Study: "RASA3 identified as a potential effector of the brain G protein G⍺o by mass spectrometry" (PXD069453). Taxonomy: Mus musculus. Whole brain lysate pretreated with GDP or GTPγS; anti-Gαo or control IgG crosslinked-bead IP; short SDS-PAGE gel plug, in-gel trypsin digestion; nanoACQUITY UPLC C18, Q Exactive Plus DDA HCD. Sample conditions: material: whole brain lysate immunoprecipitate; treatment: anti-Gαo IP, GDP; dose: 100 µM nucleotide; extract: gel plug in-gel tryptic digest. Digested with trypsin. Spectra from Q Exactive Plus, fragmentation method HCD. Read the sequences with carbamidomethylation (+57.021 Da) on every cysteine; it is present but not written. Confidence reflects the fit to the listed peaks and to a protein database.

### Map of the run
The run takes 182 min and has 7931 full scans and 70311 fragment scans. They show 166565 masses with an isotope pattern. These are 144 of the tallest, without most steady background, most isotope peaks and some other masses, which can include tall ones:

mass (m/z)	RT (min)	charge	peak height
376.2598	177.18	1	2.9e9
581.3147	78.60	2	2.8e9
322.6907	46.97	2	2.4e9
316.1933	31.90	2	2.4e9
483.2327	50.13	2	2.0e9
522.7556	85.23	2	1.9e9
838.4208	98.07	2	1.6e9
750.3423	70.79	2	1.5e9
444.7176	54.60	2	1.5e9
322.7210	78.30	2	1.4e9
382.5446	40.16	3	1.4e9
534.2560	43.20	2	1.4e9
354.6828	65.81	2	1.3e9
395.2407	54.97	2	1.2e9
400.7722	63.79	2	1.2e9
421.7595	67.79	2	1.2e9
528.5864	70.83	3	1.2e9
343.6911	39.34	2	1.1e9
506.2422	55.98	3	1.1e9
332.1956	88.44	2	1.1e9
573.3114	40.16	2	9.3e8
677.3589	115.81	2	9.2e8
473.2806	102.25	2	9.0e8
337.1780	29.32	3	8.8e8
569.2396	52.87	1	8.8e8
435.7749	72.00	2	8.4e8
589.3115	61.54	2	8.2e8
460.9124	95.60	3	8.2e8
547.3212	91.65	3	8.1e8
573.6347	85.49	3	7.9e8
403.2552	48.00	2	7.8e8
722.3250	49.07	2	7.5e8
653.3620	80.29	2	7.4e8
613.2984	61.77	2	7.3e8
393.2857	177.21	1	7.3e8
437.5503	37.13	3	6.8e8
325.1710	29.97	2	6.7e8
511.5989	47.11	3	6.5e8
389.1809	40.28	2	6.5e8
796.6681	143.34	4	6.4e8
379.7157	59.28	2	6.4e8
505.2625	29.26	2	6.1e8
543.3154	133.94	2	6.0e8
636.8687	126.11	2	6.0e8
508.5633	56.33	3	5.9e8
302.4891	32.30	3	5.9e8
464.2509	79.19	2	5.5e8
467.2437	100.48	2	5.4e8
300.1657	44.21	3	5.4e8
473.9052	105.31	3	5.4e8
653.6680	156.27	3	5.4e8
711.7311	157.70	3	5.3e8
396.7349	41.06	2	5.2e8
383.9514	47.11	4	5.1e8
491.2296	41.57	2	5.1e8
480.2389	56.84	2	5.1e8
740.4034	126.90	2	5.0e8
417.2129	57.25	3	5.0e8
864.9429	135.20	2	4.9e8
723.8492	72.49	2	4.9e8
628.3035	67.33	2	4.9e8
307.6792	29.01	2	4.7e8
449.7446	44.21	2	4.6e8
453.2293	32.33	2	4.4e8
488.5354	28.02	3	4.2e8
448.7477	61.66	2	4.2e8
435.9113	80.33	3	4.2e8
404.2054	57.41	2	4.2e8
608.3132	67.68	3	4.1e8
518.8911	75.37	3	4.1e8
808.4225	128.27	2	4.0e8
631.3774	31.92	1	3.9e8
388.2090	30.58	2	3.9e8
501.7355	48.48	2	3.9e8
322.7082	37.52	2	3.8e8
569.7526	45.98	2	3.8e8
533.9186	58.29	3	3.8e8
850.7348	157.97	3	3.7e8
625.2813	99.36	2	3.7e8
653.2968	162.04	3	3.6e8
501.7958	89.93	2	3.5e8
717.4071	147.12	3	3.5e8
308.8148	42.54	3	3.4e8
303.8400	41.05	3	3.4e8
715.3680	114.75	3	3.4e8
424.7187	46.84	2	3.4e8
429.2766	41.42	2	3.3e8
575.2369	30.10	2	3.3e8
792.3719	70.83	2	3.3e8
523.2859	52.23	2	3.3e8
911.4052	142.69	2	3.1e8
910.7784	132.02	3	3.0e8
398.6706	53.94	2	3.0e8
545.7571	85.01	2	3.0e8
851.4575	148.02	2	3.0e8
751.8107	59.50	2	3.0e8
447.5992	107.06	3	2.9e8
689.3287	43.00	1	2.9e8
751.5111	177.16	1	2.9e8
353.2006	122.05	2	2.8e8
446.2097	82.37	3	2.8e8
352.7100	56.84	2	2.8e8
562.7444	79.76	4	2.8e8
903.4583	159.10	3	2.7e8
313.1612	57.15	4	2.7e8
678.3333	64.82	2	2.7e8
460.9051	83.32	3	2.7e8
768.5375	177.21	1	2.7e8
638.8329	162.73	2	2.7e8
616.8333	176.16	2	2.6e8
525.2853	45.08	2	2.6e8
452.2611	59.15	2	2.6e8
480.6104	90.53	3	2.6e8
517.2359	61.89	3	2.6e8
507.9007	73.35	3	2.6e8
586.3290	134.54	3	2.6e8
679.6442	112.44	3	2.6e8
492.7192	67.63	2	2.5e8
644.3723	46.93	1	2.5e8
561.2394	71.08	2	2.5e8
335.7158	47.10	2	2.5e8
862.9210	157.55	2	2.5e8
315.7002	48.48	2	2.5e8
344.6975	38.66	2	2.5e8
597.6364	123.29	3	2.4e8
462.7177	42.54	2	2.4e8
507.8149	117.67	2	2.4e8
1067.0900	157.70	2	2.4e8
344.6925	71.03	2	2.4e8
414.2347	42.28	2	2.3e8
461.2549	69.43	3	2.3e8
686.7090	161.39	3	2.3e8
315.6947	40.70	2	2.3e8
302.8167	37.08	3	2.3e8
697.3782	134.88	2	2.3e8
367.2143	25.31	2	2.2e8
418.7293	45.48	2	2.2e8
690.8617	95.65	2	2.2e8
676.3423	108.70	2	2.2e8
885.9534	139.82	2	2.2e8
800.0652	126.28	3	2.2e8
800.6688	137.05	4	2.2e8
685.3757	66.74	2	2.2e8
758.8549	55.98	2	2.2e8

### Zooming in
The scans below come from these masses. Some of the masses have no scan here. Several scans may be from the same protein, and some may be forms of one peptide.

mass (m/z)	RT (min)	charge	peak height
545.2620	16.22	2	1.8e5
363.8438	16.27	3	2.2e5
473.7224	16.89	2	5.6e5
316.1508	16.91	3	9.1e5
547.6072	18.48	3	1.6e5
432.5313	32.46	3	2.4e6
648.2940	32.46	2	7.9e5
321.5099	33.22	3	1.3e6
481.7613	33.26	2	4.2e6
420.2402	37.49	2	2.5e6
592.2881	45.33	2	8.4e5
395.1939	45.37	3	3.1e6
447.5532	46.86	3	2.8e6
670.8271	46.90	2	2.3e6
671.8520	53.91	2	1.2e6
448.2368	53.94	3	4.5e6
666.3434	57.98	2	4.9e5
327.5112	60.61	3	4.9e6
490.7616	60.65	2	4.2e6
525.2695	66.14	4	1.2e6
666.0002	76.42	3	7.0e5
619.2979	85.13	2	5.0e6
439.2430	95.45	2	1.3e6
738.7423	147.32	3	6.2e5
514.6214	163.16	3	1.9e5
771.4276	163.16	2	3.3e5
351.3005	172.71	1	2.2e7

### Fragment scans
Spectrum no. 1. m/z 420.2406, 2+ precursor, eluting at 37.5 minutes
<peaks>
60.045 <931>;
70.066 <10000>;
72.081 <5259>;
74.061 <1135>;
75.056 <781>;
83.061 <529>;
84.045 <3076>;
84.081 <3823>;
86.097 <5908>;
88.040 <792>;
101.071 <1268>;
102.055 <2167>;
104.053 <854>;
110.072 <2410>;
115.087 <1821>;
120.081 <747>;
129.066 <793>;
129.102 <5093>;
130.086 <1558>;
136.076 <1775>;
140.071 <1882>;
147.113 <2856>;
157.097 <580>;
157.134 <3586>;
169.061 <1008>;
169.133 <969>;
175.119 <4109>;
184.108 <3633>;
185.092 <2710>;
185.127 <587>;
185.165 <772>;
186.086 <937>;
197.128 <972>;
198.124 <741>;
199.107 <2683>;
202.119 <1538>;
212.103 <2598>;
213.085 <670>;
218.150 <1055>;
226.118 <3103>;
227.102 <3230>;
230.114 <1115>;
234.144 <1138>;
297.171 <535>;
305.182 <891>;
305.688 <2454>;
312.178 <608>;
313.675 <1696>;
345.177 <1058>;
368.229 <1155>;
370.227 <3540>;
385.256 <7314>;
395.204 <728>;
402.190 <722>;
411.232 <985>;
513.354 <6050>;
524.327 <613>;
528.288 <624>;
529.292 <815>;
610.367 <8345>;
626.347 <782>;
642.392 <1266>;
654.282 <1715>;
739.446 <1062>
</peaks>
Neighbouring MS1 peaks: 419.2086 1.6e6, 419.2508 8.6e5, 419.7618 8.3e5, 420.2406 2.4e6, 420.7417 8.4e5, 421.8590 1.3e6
Best candidate: QTPQPLR
Confidence: 0.60
Protein: Rho GTPase-activating protein 21 (Arhgap21, Q6DFV3), if the peptide is right
What each peak is: 175.12 y1, 385.26 y3, 610.37 y5, 305.69 y5(2+), 230.11 b2, 368.23 y3-NH3, 297.17 y5-NH3(2+), 212.10 b2-H2O, 213.09 b2-NH3, 101.07 a1, 202.12 a2, 411.23 precursor-H2O(2+), 70.07 imm P, 74.06 imm T, 84.05 imm Q-NH3, 86.10 imm L/I

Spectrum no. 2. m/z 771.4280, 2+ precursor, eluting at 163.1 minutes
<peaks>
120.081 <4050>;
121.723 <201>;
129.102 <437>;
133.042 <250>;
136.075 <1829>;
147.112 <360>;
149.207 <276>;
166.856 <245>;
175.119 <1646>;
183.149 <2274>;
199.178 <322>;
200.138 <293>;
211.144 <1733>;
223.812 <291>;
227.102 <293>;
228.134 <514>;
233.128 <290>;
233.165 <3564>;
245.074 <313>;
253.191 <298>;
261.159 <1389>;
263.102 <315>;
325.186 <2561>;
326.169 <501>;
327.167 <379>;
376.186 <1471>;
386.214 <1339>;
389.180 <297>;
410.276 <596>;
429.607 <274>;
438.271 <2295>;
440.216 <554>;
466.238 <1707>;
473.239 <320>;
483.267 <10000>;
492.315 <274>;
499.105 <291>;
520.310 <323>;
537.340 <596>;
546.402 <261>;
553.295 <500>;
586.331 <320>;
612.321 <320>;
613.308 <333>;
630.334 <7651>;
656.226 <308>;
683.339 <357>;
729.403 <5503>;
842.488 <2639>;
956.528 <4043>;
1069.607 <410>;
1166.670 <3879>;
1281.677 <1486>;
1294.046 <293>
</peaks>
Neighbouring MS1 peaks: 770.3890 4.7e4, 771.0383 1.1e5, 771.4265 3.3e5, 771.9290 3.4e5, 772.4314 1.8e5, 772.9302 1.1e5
Best candidate: LFDPINLVFPPGGR
Confidence: 0.99
Protein: Conserved oligomeric Golgi complex subunit 5 (Cog5, Q8C0L8)
What each peak is: 175.12 y1, 386.21 y4, 483.27 y5, 630.33 y6, 729.40 y7, 842.49 y8, 956.53 y9, 1069.61 y10, 1166.67 y11, 261.16 b2, 376.19 b3, 473.24 b4, 466.24 y5-NH3, 613.31 y6-NH3, 683.34 b6-NH3, 233.17 a2, 183.15 internal-PI-CO, 200.14 internal-IN-CO, 211.14 internal-PI, 228.13 internal-IN, 263.10 internal-FD, 325.19 internal-PIN, 326.17 internal-DPI, 438.27 internal-PINL, 440.22 internal-DPIN, 537.34 internal-PINLV, 120.08 imm F

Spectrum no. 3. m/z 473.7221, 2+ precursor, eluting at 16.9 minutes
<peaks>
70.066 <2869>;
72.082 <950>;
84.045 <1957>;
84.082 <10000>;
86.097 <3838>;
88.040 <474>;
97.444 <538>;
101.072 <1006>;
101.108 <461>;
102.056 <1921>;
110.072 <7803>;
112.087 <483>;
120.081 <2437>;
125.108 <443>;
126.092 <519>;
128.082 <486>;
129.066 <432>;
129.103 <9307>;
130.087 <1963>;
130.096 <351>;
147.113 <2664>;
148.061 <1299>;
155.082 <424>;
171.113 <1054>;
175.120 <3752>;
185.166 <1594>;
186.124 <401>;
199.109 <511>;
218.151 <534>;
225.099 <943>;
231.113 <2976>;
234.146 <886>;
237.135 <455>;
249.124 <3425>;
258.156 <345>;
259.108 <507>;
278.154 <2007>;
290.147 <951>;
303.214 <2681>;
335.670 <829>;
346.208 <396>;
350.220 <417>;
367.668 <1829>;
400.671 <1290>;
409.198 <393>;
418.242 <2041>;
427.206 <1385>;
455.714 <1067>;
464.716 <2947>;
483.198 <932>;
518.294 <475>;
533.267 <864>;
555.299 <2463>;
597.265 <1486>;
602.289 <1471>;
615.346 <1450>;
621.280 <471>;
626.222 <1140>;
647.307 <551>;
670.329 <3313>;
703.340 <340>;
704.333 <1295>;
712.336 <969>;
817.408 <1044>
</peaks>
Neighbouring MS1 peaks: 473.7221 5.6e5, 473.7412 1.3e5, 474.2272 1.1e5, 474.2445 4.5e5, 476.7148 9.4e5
Best candidate: EFDHDRK
Confidence: 0.99
Protein: Microtubule-associated protein 2 (Map2, P20357)
What each peak is: 147.11 y1, 303.21 y2, 418.24 y3, 555.30 y4, 278.15 y4(2+), 670.33 y5, 335.67 y5(2+), 409.20 y6(2+), 400.67 b6(2+), 129.10 y1-H2O, 130.09 y1-NH3, 259.11 b2-H2O, 626.22 b5-H2O, 102.06 a1, 249.12 a2, 464.72 precursor-H2O(2+), 84.05 imm E-H2O, 84.08 imm K-NH3, 88.04 imm D, 101.11 imm K, 110.07 imm H, 112.09 imm R-NH3, 120.08 imm F

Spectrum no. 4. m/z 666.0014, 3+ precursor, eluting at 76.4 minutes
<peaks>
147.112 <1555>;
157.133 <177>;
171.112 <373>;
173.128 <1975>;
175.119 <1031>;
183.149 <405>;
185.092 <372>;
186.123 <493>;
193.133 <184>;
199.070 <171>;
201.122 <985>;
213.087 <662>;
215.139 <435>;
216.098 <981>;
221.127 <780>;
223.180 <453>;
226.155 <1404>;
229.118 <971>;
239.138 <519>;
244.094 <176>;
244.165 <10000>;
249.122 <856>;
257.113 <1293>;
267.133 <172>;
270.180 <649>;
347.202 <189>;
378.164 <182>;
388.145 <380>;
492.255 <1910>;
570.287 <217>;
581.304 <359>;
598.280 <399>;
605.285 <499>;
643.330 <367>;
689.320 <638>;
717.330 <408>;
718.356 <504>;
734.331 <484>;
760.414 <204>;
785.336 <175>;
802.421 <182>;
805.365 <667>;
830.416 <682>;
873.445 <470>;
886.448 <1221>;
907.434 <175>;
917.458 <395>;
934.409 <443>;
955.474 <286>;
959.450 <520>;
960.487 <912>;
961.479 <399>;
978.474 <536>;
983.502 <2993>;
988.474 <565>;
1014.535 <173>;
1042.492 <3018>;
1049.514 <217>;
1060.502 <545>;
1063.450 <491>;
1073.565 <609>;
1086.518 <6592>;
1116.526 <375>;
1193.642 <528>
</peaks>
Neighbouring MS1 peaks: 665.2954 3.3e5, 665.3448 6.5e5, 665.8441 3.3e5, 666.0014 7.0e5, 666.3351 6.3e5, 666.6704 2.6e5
Best candidate: SLSQSQGDPLPPAHTGTFR
Confidence: 0.90
Protein: Catenin delta-2 (Ctnnd2, O35927)
What each peak is: 175.12 y1, 581.30 y5, 718.36 y6, 886.45 y8, 983.50 y9, 492.26 y9(2+), 1193.64 y11, 201.12 b2, 785.34 b8-H2O, 173.13 a2, 388.15 internal-SQGD

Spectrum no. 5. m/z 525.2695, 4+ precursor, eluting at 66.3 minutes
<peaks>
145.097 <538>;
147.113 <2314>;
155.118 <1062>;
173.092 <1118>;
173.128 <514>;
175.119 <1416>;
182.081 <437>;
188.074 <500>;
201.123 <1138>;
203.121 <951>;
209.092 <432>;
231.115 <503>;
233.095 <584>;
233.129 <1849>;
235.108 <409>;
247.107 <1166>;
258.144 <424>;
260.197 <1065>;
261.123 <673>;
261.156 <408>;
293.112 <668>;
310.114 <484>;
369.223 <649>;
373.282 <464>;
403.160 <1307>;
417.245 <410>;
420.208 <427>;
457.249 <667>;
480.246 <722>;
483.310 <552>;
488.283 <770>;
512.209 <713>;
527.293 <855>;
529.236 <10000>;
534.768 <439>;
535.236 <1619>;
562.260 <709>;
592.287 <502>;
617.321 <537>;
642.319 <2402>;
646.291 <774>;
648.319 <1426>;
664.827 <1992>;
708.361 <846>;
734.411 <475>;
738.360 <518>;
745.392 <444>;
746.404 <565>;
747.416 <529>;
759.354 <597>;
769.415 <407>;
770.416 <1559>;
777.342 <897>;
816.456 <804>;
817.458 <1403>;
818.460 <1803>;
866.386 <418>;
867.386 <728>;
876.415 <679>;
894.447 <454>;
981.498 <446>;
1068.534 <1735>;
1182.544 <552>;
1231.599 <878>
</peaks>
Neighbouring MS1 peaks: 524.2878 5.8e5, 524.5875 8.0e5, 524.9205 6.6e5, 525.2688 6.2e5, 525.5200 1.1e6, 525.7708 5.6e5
Best candidate: RAEGDIKPYSSSDREFLK
Confidence: 0.90
Protein: Alpha-tubulin N-acetyltransferase 1 (Atat1, Q8K341)
What each peak is: 147.11 y1, 260.20 y2, 981.50 y8, 1068.53 y9, 534.77 y9(2+), 1231.60 y10, 664.83 y11(2+), 529.24 b5, 642.32 b6, 770.42 b7, 512.21 b5-NH3

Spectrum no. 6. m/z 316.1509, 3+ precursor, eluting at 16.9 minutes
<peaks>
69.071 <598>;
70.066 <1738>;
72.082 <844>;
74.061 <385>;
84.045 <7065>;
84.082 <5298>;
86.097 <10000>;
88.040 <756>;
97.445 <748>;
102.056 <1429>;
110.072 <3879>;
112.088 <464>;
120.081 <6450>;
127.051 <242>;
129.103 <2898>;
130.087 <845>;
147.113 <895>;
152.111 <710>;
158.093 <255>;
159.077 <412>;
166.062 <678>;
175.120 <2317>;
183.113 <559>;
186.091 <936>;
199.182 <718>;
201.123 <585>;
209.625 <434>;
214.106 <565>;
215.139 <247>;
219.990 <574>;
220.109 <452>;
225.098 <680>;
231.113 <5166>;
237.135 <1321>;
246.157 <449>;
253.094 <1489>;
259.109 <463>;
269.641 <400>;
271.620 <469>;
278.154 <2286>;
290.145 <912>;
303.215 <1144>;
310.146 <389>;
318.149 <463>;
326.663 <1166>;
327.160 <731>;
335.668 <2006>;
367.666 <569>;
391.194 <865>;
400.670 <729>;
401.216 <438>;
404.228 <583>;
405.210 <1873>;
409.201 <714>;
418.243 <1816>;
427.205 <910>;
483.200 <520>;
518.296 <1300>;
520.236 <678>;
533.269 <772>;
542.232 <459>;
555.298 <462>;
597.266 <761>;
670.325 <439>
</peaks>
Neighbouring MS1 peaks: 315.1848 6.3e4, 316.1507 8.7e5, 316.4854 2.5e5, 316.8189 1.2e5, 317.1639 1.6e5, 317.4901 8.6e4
The same neutral mass as scan 3, in a different charge state and at about the same time. Shared peaks include that scan's y1, y2, y3, y4, y4(2+), y5, y5(2+) and y6(2+).
Best candidate: EFDHDRK
Confidence: 0.99
Protein: Microtubule-associated protein 2 (Map2, P20357)
What each peak is: 147.11 y1, 74.06 y1(2+), 303.22 y2, 152.11 y2(2+), 418.24 y3, 209.63 y3(2+), 555.30 y4, 278.15 y4(2+), 670.33 y5, 335.67 y5(2+), 409.20 y6(2+), 400.67 b6(2+), 129.10 y1-H2O, 130.09 y1-NH3, 401.22 y3-NH3, 269.64 y4-NH3(2+), 326.66 y5-H2O(2+), 259.11 b2-H2O, 102.06 a1, 310.15 precursor-H2O(3+), 84.05 imm E-H2O, 84.08 imm K-NH3, 88.04 imm D, 110.07 imm H, 112.09 imm R-NH3, 120.08 imm F

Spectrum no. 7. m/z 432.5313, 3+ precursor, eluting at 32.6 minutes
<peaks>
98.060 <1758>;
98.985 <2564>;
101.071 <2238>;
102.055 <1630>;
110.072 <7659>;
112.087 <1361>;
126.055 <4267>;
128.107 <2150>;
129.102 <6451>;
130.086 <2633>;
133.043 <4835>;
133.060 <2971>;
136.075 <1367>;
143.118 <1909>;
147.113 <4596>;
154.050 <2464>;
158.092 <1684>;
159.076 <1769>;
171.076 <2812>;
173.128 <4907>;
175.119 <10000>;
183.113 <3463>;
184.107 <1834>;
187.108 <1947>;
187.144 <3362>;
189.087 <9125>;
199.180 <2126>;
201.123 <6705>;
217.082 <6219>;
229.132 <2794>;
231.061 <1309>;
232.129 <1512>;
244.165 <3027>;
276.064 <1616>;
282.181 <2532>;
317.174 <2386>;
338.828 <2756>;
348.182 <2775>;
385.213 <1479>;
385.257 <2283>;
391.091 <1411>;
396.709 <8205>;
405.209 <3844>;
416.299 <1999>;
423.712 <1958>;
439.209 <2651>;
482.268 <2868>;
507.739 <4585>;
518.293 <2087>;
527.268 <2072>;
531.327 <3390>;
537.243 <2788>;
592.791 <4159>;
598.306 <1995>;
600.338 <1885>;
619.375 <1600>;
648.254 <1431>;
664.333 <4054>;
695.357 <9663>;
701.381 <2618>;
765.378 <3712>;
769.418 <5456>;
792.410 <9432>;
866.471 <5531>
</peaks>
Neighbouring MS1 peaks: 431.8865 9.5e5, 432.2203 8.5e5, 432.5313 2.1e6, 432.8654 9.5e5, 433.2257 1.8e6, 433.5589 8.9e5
Best candidate: LDDCPPAHTNR
Confidence: 0.99
Protein: Rho GTPase-activating protein 21 (Arhgap21, Q6DFV3)
What each peak is: 175.12 y1, 527.27 y4, 598.31 y5, 695.36 y6, 348.18 y6(2+), 792.41 y7, 396.71 y7(2+), 158.09 y1-NH3, 201.12 a2, 391.09 internal-DDC, 110.07 imm H, 112.09 imm R-NH3, 133.04 imm C(cam)

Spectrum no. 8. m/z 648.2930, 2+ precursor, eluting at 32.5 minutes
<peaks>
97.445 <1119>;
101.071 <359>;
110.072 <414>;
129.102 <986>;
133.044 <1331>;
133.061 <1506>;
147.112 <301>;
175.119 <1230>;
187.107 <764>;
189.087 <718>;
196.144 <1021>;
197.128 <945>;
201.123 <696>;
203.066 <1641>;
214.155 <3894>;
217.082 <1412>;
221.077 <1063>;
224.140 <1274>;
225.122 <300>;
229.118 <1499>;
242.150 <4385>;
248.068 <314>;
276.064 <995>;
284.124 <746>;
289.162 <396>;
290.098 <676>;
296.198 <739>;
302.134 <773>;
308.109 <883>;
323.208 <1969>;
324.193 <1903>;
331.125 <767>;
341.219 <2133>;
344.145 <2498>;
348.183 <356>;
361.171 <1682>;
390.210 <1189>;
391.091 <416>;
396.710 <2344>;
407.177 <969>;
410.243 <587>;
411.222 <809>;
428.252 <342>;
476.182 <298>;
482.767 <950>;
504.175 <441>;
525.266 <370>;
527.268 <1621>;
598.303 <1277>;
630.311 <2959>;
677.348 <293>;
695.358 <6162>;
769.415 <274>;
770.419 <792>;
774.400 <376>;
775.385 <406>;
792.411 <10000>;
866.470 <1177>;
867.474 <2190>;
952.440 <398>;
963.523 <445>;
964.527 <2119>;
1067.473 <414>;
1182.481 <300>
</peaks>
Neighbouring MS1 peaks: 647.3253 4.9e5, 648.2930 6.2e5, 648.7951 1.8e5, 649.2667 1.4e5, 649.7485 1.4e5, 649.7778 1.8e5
Same neutral mass as scan 7, in a different charge state and at about the same time. Shared peaks include scan 7's y1, y4, y5, y6, y6(2+), y7 and y7(2+).
Best candidate: LDDCPPAHTNR
Confidence: 0.99
Protein: Rho GTPase-activating protein 21 (Arhgap21, Q6DFV3)
What each peak is: 175.12 y1, 289.16 y2, 390.21 y3, 527.27 y4, 598.30 y5, 695.36 y6, 348.18 y6(2+), 792.41 y7, 396.71 y7(2+), 952.44 y8, 1067.47 y9, 229.12 b2, 344.15 b3, 504.18 b4, 677.35 y6-H2O, 774.40 y7-H2O, 775.39 y7-NH3, 201.12 a2, 476.18 a4, 391.09 internal-DDC, 110.07 imm H, 133.04 imm C(cam)
Apparently also in the isolation window: SENPPPSHLTSK, 2+, precursor 647.33. Ions: 147.11 y1, 217.08 b2, 331.13 b3, 769.42 y7, 866.47 y8, 963.52 y9

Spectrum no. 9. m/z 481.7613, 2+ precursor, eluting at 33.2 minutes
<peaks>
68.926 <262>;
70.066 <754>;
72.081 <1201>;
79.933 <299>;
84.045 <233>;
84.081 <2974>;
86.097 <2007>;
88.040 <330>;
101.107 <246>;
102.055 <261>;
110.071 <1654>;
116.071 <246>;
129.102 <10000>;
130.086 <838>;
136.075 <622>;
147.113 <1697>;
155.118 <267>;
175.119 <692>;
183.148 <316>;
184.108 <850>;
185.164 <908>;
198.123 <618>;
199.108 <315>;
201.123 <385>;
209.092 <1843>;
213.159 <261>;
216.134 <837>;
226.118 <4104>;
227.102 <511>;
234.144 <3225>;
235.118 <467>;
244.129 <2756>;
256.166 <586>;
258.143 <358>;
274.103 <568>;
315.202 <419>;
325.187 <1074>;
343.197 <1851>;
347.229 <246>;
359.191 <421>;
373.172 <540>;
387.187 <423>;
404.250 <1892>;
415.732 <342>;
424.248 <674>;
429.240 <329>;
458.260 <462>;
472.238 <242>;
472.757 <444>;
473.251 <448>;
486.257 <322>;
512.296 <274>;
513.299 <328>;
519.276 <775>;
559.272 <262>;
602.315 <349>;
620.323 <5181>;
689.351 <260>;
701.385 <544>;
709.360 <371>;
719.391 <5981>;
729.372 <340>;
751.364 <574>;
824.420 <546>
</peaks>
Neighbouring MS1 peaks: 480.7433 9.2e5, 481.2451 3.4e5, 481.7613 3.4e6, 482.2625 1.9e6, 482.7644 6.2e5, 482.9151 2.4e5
Best candidate: DKVTDGISK
Confidence: 0.99
Protein: Microtubule-associated protein 2 (Map2, P20357)
What each peak is: 147.11 y1, 234.14 y2, 347.23 y3, 404.25 y4, 519.28 y5, 620.32 y6, 719.39 y7, 424.25 y8(2+), 244.13 b2, 343.20 b3, 559.27 b5, 729.37 b7, 129.10 y1-H2O, 130.09 y1-NH3, 602.32 y6-H2O, 701.39 y7-H2O, 415.73 y8-NH3(2+), 226.12 b2-H2O, 227.10 b2-NH3, 325.19 b3-H2O, 88.04 a1, 216.13 a2, 315.20 a3, 472.76 precursor-H2O(2+), 473.25 precursor-NH3(2+), 201.12 internal-VT, 258.14 internal-GIS, 274.10 internal-TDG, 373.17 internal-VTDG, 387.19 internal-TDGI, 72.08 imm V, 84.08 imm K-NH3, 86.10 imm L/I, 101.11 imm K

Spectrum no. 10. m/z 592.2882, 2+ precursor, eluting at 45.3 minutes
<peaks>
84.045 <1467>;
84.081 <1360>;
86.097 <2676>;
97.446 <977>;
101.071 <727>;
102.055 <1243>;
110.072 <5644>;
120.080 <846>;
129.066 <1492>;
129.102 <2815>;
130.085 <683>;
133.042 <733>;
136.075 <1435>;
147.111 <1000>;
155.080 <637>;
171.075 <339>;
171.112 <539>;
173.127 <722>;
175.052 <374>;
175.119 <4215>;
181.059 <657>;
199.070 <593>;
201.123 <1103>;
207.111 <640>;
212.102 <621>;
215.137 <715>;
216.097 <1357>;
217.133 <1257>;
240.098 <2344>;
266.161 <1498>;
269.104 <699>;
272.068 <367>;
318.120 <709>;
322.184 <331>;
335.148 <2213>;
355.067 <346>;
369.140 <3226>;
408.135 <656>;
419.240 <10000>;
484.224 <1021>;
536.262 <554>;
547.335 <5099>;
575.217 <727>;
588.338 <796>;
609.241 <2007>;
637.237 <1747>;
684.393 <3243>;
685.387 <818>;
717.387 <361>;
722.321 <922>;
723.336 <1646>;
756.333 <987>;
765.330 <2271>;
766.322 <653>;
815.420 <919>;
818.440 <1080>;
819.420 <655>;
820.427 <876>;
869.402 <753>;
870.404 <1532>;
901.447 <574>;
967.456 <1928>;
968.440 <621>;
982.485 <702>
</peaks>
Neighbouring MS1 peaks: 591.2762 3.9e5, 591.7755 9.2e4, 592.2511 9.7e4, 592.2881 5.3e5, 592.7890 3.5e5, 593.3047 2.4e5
Best candidate: (pyro)-QQEMHKPFR
Confidence: 0.99
Protein: Rho GTPase-activating protein 21 (Arhgap21, Q6DFV3)
What each peak is: 175.12 y1, 322.18 y2, 419.24 y3, 547.34 y4, 684.39 y5, 240.10 b2, 369.14 b3, 637.24 b5, 765.33 b6, 84.05 a1, 212.10 a2, 609.24 a5, 266.16 internal-HK, 269.10 internal-MH, 84.08 imm K-NH3, 101.07 imm Q, 102.06 imm E, 110.07 imm H, 120.08 imm F

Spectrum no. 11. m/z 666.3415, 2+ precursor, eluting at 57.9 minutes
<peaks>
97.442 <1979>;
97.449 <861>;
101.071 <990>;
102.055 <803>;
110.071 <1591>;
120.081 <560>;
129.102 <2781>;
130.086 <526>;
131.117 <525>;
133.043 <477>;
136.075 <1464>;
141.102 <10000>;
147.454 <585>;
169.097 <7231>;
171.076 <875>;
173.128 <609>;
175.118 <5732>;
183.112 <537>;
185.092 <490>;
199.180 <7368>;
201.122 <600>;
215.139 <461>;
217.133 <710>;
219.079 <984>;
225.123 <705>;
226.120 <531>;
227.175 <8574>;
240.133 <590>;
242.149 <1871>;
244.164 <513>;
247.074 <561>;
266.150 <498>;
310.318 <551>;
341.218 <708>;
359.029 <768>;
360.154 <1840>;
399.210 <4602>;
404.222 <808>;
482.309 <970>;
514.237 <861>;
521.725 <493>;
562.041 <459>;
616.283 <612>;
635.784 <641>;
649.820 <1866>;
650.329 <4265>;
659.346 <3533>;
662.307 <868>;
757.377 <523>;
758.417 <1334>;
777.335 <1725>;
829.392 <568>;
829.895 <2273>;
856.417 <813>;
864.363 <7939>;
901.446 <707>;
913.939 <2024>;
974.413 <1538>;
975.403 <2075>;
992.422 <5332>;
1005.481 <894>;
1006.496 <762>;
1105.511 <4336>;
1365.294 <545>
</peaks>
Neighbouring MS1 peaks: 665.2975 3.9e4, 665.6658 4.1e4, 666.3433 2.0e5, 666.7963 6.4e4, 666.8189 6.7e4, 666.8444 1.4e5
Best candidate: ILIQSDEETQR
Confidence: 0.99
Protein: Uracil phosphoribosyltransferase homolog (Uprt, B1AVZ0)
What each peak is: 175.12 y1, 404.22 y3, 662.31 y5, 777.34 y6, 864.36 y7, 992.42 y8, 1105.51 y9, 227.18 b2, 974.41 y8-H2O, 975.40 y8-NH3, 199.18 a2, 101.07 imm Q, 102.06 imm E

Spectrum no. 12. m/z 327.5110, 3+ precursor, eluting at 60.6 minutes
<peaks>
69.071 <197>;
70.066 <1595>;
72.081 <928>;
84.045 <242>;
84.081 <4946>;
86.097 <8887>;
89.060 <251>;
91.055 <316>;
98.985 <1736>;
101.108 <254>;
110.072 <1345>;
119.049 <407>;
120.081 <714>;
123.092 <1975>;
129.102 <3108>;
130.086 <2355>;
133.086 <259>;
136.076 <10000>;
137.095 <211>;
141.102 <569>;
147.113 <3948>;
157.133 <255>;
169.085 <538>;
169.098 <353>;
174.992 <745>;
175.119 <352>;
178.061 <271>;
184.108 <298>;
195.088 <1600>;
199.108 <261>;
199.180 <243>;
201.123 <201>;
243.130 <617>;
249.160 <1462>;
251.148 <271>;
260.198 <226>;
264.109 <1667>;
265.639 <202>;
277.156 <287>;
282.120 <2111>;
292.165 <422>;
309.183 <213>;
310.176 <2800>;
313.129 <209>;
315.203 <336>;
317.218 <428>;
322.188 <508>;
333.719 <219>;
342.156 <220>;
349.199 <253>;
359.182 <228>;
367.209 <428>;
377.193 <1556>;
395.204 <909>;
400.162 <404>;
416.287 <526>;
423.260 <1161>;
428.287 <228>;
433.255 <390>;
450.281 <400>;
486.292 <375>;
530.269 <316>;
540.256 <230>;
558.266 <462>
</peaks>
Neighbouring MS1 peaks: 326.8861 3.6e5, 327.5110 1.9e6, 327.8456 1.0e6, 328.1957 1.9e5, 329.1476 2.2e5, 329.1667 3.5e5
Best candidate: GHSLYLYK
Confidence: 0.99
Protein: Rho GTPase-activating protein 21 (Arhgap21, Q6DFV3)
What each peak is: 147.11 y1, 310.18 y2, 423.26 y3, 195.09 b2, 282.12 b3, 395.20 b4, 558.27 b5, 129.10 y1-H2O, 130.09 y1-NH3, 292.17 y2-H2O, 264.11 b3-H2O, 377.19 b4-H2O, 540.26 b5-H2O, 367.21 a4, 530.27 a5, 201.12 internal-SL, 249.16 internal-LY-CO, 277.16 internal-LY, 84.08 imm K-NH3, 86.10 imm L/I, 101.11 imm K, 110.07 imm H, 136.08 imm Y

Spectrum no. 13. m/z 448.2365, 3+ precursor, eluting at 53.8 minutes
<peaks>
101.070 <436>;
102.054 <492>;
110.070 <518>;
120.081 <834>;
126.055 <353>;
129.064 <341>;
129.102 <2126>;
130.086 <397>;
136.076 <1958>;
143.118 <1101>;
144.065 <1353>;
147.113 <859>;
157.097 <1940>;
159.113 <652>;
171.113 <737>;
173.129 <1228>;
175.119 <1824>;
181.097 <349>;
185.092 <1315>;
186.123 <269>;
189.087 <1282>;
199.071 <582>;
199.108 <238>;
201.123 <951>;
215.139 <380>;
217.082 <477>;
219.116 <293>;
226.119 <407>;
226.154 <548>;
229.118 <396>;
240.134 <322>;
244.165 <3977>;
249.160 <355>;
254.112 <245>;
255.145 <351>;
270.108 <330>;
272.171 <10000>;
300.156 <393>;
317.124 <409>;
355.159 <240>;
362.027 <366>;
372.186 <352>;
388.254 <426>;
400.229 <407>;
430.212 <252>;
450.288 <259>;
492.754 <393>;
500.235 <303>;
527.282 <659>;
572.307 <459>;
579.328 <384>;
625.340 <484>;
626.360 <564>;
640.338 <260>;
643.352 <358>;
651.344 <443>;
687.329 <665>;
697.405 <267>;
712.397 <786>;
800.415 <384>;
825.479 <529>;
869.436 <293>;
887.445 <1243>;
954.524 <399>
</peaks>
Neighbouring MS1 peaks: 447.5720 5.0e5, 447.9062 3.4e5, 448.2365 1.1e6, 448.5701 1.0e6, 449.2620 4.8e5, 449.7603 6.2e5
Best candidate: SPSIDSIQKDPR
Confidence: 0.90
Protein: Catenin delta-2 (Ctnnd2, O35927) (or a close relative)
What each peak is: 175.12 y1, 272.17 y2, 643.35 y5, 185.09 b2, 500.24 b5, 255.15 y2-NH3, 625.34 y5-H2O, 254.11 b3-H2O, 157.10 a2, 372.19 internal-QKD, 101.07 imm Q

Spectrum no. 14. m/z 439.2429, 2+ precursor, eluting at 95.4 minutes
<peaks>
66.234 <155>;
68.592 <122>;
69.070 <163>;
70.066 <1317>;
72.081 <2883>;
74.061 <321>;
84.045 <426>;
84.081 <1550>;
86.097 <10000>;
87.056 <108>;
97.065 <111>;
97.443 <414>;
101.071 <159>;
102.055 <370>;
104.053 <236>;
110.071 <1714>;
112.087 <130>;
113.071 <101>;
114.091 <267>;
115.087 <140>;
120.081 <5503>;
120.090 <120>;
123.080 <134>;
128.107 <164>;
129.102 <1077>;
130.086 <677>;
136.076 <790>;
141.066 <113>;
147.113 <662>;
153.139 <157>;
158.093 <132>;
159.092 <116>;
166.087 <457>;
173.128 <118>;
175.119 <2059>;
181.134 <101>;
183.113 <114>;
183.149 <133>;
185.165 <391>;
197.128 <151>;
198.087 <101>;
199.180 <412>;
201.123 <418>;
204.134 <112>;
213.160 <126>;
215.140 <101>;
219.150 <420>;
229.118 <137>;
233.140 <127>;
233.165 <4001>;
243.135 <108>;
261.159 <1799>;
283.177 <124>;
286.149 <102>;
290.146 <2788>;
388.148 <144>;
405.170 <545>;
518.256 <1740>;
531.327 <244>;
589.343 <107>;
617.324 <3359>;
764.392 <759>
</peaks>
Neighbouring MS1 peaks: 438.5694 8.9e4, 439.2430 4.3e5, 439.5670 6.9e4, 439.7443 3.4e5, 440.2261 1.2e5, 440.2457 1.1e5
Best candidate: LFVLDDR
Confidence: 0.99
Protein: Alpha-tubulin N-acetyltransferase 1 (Atat1, Q8K341)
What each peak is: 175.12 y1, 290.15 y2, 405.17 y3, 518.26 y4, 617.32 y5, 764.39 y6, 261.16 b2, 158.09 y1-NH3, 388.15 y3-NH3, 233.17 a2, 185.17 internal-VL-CO, 201.12 internal-LD-CO, 213.16 internal-VL, 229.12 internal-LD, 72.08 imm V, 86.10 imm L/I, 112.09 imm R-NH3, 120.08 imm F

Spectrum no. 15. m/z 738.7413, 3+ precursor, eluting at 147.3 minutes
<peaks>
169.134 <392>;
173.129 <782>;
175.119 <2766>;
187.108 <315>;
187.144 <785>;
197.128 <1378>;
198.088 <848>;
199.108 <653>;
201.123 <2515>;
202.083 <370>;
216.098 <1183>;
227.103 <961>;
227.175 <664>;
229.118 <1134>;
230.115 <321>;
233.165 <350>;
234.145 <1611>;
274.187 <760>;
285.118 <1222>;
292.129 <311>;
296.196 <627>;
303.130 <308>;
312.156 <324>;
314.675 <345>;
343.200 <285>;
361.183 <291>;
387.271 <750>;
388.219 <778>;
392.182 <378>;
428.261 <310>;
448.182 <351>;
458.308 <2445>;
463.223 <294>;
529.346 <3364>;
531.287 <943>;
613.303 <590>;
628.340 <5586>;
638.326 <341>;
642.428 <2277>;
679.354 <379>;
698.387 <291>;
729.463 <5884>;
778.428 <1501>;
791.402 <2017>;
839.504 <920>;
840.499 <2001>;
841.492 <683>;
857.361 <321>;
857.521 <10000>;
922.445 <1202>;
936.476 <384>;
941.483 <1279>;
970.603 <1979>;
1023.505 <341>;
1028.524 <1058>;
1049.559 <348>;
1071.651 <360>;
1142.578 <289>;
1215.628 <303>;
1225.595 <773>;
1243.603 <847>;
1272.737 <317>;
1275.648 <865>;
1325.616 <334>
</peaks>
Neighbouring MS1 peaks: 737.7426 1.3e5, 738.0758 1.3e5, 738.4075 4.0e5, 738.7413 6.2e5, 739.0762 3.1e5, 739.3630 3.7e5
Best candidate: unidentified

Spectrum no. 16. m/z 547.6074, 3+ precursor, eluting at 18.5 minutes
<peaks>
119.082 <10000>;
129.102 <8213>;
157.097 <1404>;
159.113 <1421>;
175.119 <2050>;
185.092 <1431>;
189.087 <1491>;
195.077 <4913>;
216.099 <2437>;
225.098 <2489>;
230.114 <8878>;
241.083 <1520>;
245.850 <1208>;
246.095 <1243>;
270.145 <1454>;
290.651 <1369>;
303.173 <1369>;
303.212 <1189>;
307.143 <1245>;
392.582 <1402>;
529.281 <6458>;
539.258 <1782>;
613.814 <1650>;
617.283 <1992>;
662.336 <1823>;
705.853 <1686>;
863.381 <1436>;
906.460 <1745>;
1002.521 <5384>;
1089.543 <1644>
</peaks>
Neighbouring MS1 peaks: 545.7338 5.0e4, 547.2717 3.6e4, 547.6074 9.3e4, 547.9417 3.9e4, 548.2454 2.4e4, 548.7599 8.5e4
Best candidate: TQSPHSPKEESERK via the M+1 peak
Confidence: 0.90
Protein: Rho GTPase-activating protein 21 (Arhgap21, Q6DFV3)
What each peak is: 303.21 y2, 1002.52 y8, 1089.54 y9, 613.81 y10(2+), 662.34 y11(2+), 705.85 y12(2+), 230.11 b2, 129.10 y1-H2O

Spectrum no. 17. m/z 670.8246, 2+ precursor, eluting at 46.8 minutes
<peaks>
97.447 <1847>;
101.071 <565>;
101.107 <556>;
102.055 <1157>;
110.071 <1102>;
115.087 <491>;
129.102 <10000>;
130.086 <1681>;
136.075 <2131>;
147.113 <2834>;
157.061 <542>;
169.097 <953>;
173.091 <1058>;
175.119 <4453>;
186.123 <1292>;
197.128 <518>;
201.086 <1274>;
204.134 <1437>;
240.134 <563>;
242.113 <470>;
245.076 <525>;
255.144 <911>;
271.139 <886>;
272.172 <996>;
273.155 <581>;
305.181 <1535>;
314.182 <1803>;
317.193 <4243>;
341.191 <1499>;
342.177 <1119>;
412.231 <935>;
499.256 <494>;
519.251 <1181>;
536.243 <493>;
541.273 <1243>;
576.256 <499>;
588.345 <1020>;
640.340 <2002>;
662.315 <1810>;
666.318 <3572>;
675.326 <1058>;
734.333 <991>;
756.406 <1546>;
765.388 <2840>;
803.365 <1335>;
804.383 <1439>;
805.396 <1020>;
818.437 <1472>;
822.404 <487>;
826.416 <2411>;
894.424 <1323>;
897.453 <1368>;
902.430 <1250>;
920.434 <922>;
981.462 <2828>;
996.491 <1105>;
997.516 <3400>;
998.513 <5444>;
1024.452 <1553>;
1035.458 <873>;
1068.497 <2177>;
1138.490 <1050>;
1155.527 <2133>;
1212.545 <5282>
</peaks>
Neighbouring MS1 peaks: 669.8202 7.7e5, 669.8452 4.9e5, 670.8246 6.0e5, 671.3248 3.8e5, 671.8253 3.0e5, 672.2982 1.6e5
Best candidate: KGSSSEVFSDAAR
Confidence: 0.99
Protein: Rho GTPase-activating protein 21 (Arhgap21, Q6DFV3)
What each peak is: 175.12 y1, 317.19 y3, 519.25 y5, 666.32 y6, 765.39 y7, 894.42 y8, 981.46 y9, 1068.50 y10, 1155.53 y11, 1212.55 y12, 186.12 b2, 273.16 b3, 576.26 b6, 675.33 b7, 822.40 b8, 1024.45 b10, 1138.49 y11-NH3, 169.10 b2-NH3, 255.14 b3-H2O, 342.18 b4-H2O, 804.38 b8-H2O, 101.11 a1, 662.32 precursor-NH3(2+), 102.06 imm E

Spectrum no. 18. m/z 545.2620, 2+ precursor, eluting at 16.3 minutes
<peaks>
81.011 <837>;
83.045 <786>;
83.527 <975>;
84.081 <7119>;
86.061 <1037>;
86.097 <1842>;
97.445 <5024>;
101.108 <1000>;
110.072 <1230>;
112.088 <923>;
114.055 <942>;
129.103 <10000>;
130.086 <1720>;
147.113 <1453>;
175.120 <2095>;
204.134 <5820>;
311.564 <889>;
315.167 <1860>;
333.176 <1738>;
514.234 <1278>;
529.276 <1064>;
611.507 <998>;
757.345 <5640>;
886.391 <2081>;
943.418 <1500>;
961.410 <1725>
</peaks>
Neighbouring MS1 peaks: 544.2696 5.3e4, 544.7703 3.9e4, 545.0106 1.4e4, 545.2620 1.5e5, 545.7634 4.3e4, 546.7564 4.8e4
Best candidate: (ac)-ADERKDEGK
Confidence: 0.98
Protein: Microtubule-associated protein 2 (Map2, P20357)
What each peak is: 147.11 y1, 204.13 y2, 333.18 y3, 114.06 b1, 757.35 b6, 886.39 b7, 943.42 b8, 129.10 y1-H2O, 130.09 y1-NH3, 315.17 y3-H2O, 86.06 a1, 529.28 internal-DERK, 84.08 imm K-NH3, 101.11 imm K, 112.09 imm R-NH3

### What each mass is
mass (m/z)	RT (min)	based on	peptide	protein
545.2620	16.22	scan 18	(ac)-ADERKDEGK	Map2
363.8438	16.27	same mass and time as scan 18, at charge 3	(ac)-ADERKDEGK	Map2
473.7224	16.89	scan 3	EFDHDRK	Map2
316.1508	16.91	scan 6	EFDHDRK	Map2
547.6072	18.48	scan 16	TQSPHSPKEESERK via the M+1 peak	Arhgap21
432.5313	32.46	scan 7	LDDCPPAHTNR	Arhgap21
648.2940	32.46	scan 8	LDDCPPAHTNR	Arhgap21
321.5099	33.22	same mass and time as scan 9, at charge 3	DKVTDGISK	Map2
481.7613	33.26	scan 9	DKVTDGISK	Map2
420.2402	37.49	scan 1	QTPQPLR (uncertain)	Arhgap21, if the peptide is right
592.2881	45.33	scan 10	(pyro)-QQEMHKPFR	Arhgap21
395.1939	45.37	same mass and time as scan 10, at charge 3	(pyro)-QQEMHKPFR	Arhgap21
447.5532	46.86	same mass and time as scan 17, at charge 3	KGSSSEVFSDAAR	Arhgap21
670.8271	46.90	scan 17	KGSSSEVFSDAAR	Arhgap21
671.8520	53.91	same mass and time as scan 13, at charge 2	SPSIDSIQKDPR	Ctnnd2 (or a close relative)
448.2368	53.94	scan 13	SPSIDSIQKDPR	Ctnnd2 (or a close relative)
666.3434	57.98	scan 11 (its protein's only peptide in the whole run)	ILIQSDEETQR	Uprt (rests on one peptide)
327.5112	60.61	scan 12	GHSLYLYK	Arhgap21
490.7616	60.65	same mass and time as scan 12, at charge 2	GHSLYLYK	Arhgap21
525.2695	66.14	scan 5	RAEGDIKPYSSSDREFLK	Atat1
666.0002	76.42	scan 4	SLSQSQGDPLPPAHTGTFR	Ctnnd2
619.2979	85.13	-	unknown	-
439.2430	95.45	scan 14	LFVLDDR	Atat1
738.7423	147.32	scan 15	unknown	-
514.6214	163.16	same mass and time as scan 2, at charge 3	LFDPINLVFPPGGR	Cog5
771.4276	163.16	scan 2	LFDPINLVFPPGGR	Cog5
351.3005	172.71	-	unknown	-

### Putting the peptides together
- Scans 3, 6, 9 and 18: 3 peptides of Microtubule-associated protein 2 (Map2, P20357). These scans cover residues 2-10, 951-957 and 1530-1538 of its 1828 residues.
- Scans 4 and 13: 2 peptides of Catenin delta-2 (Ctnnd2, O35927). These scans cover residues 433-451 and 529-540 of its 1247 residues. 1 of the peptides could also come from a close relative.
- Scans 5 and 14: 2 peptides of Alpha-tubulin N-acetyltransferase 1 (Atat1, Q8K341). These scans cover residues 104-110 and 227-244 of its 421 residues.
- Scans 7, 8, 10, 12, 16 and 17: 5 peptides of Rho GTPase-activating protein 21 (Arhgap21, Q6DFV3). These scans cover residues 541-549, 916-928, 961-968, 1088-1101 and 1143-1153 of its 1945 residues. Scan 1 may belong here too.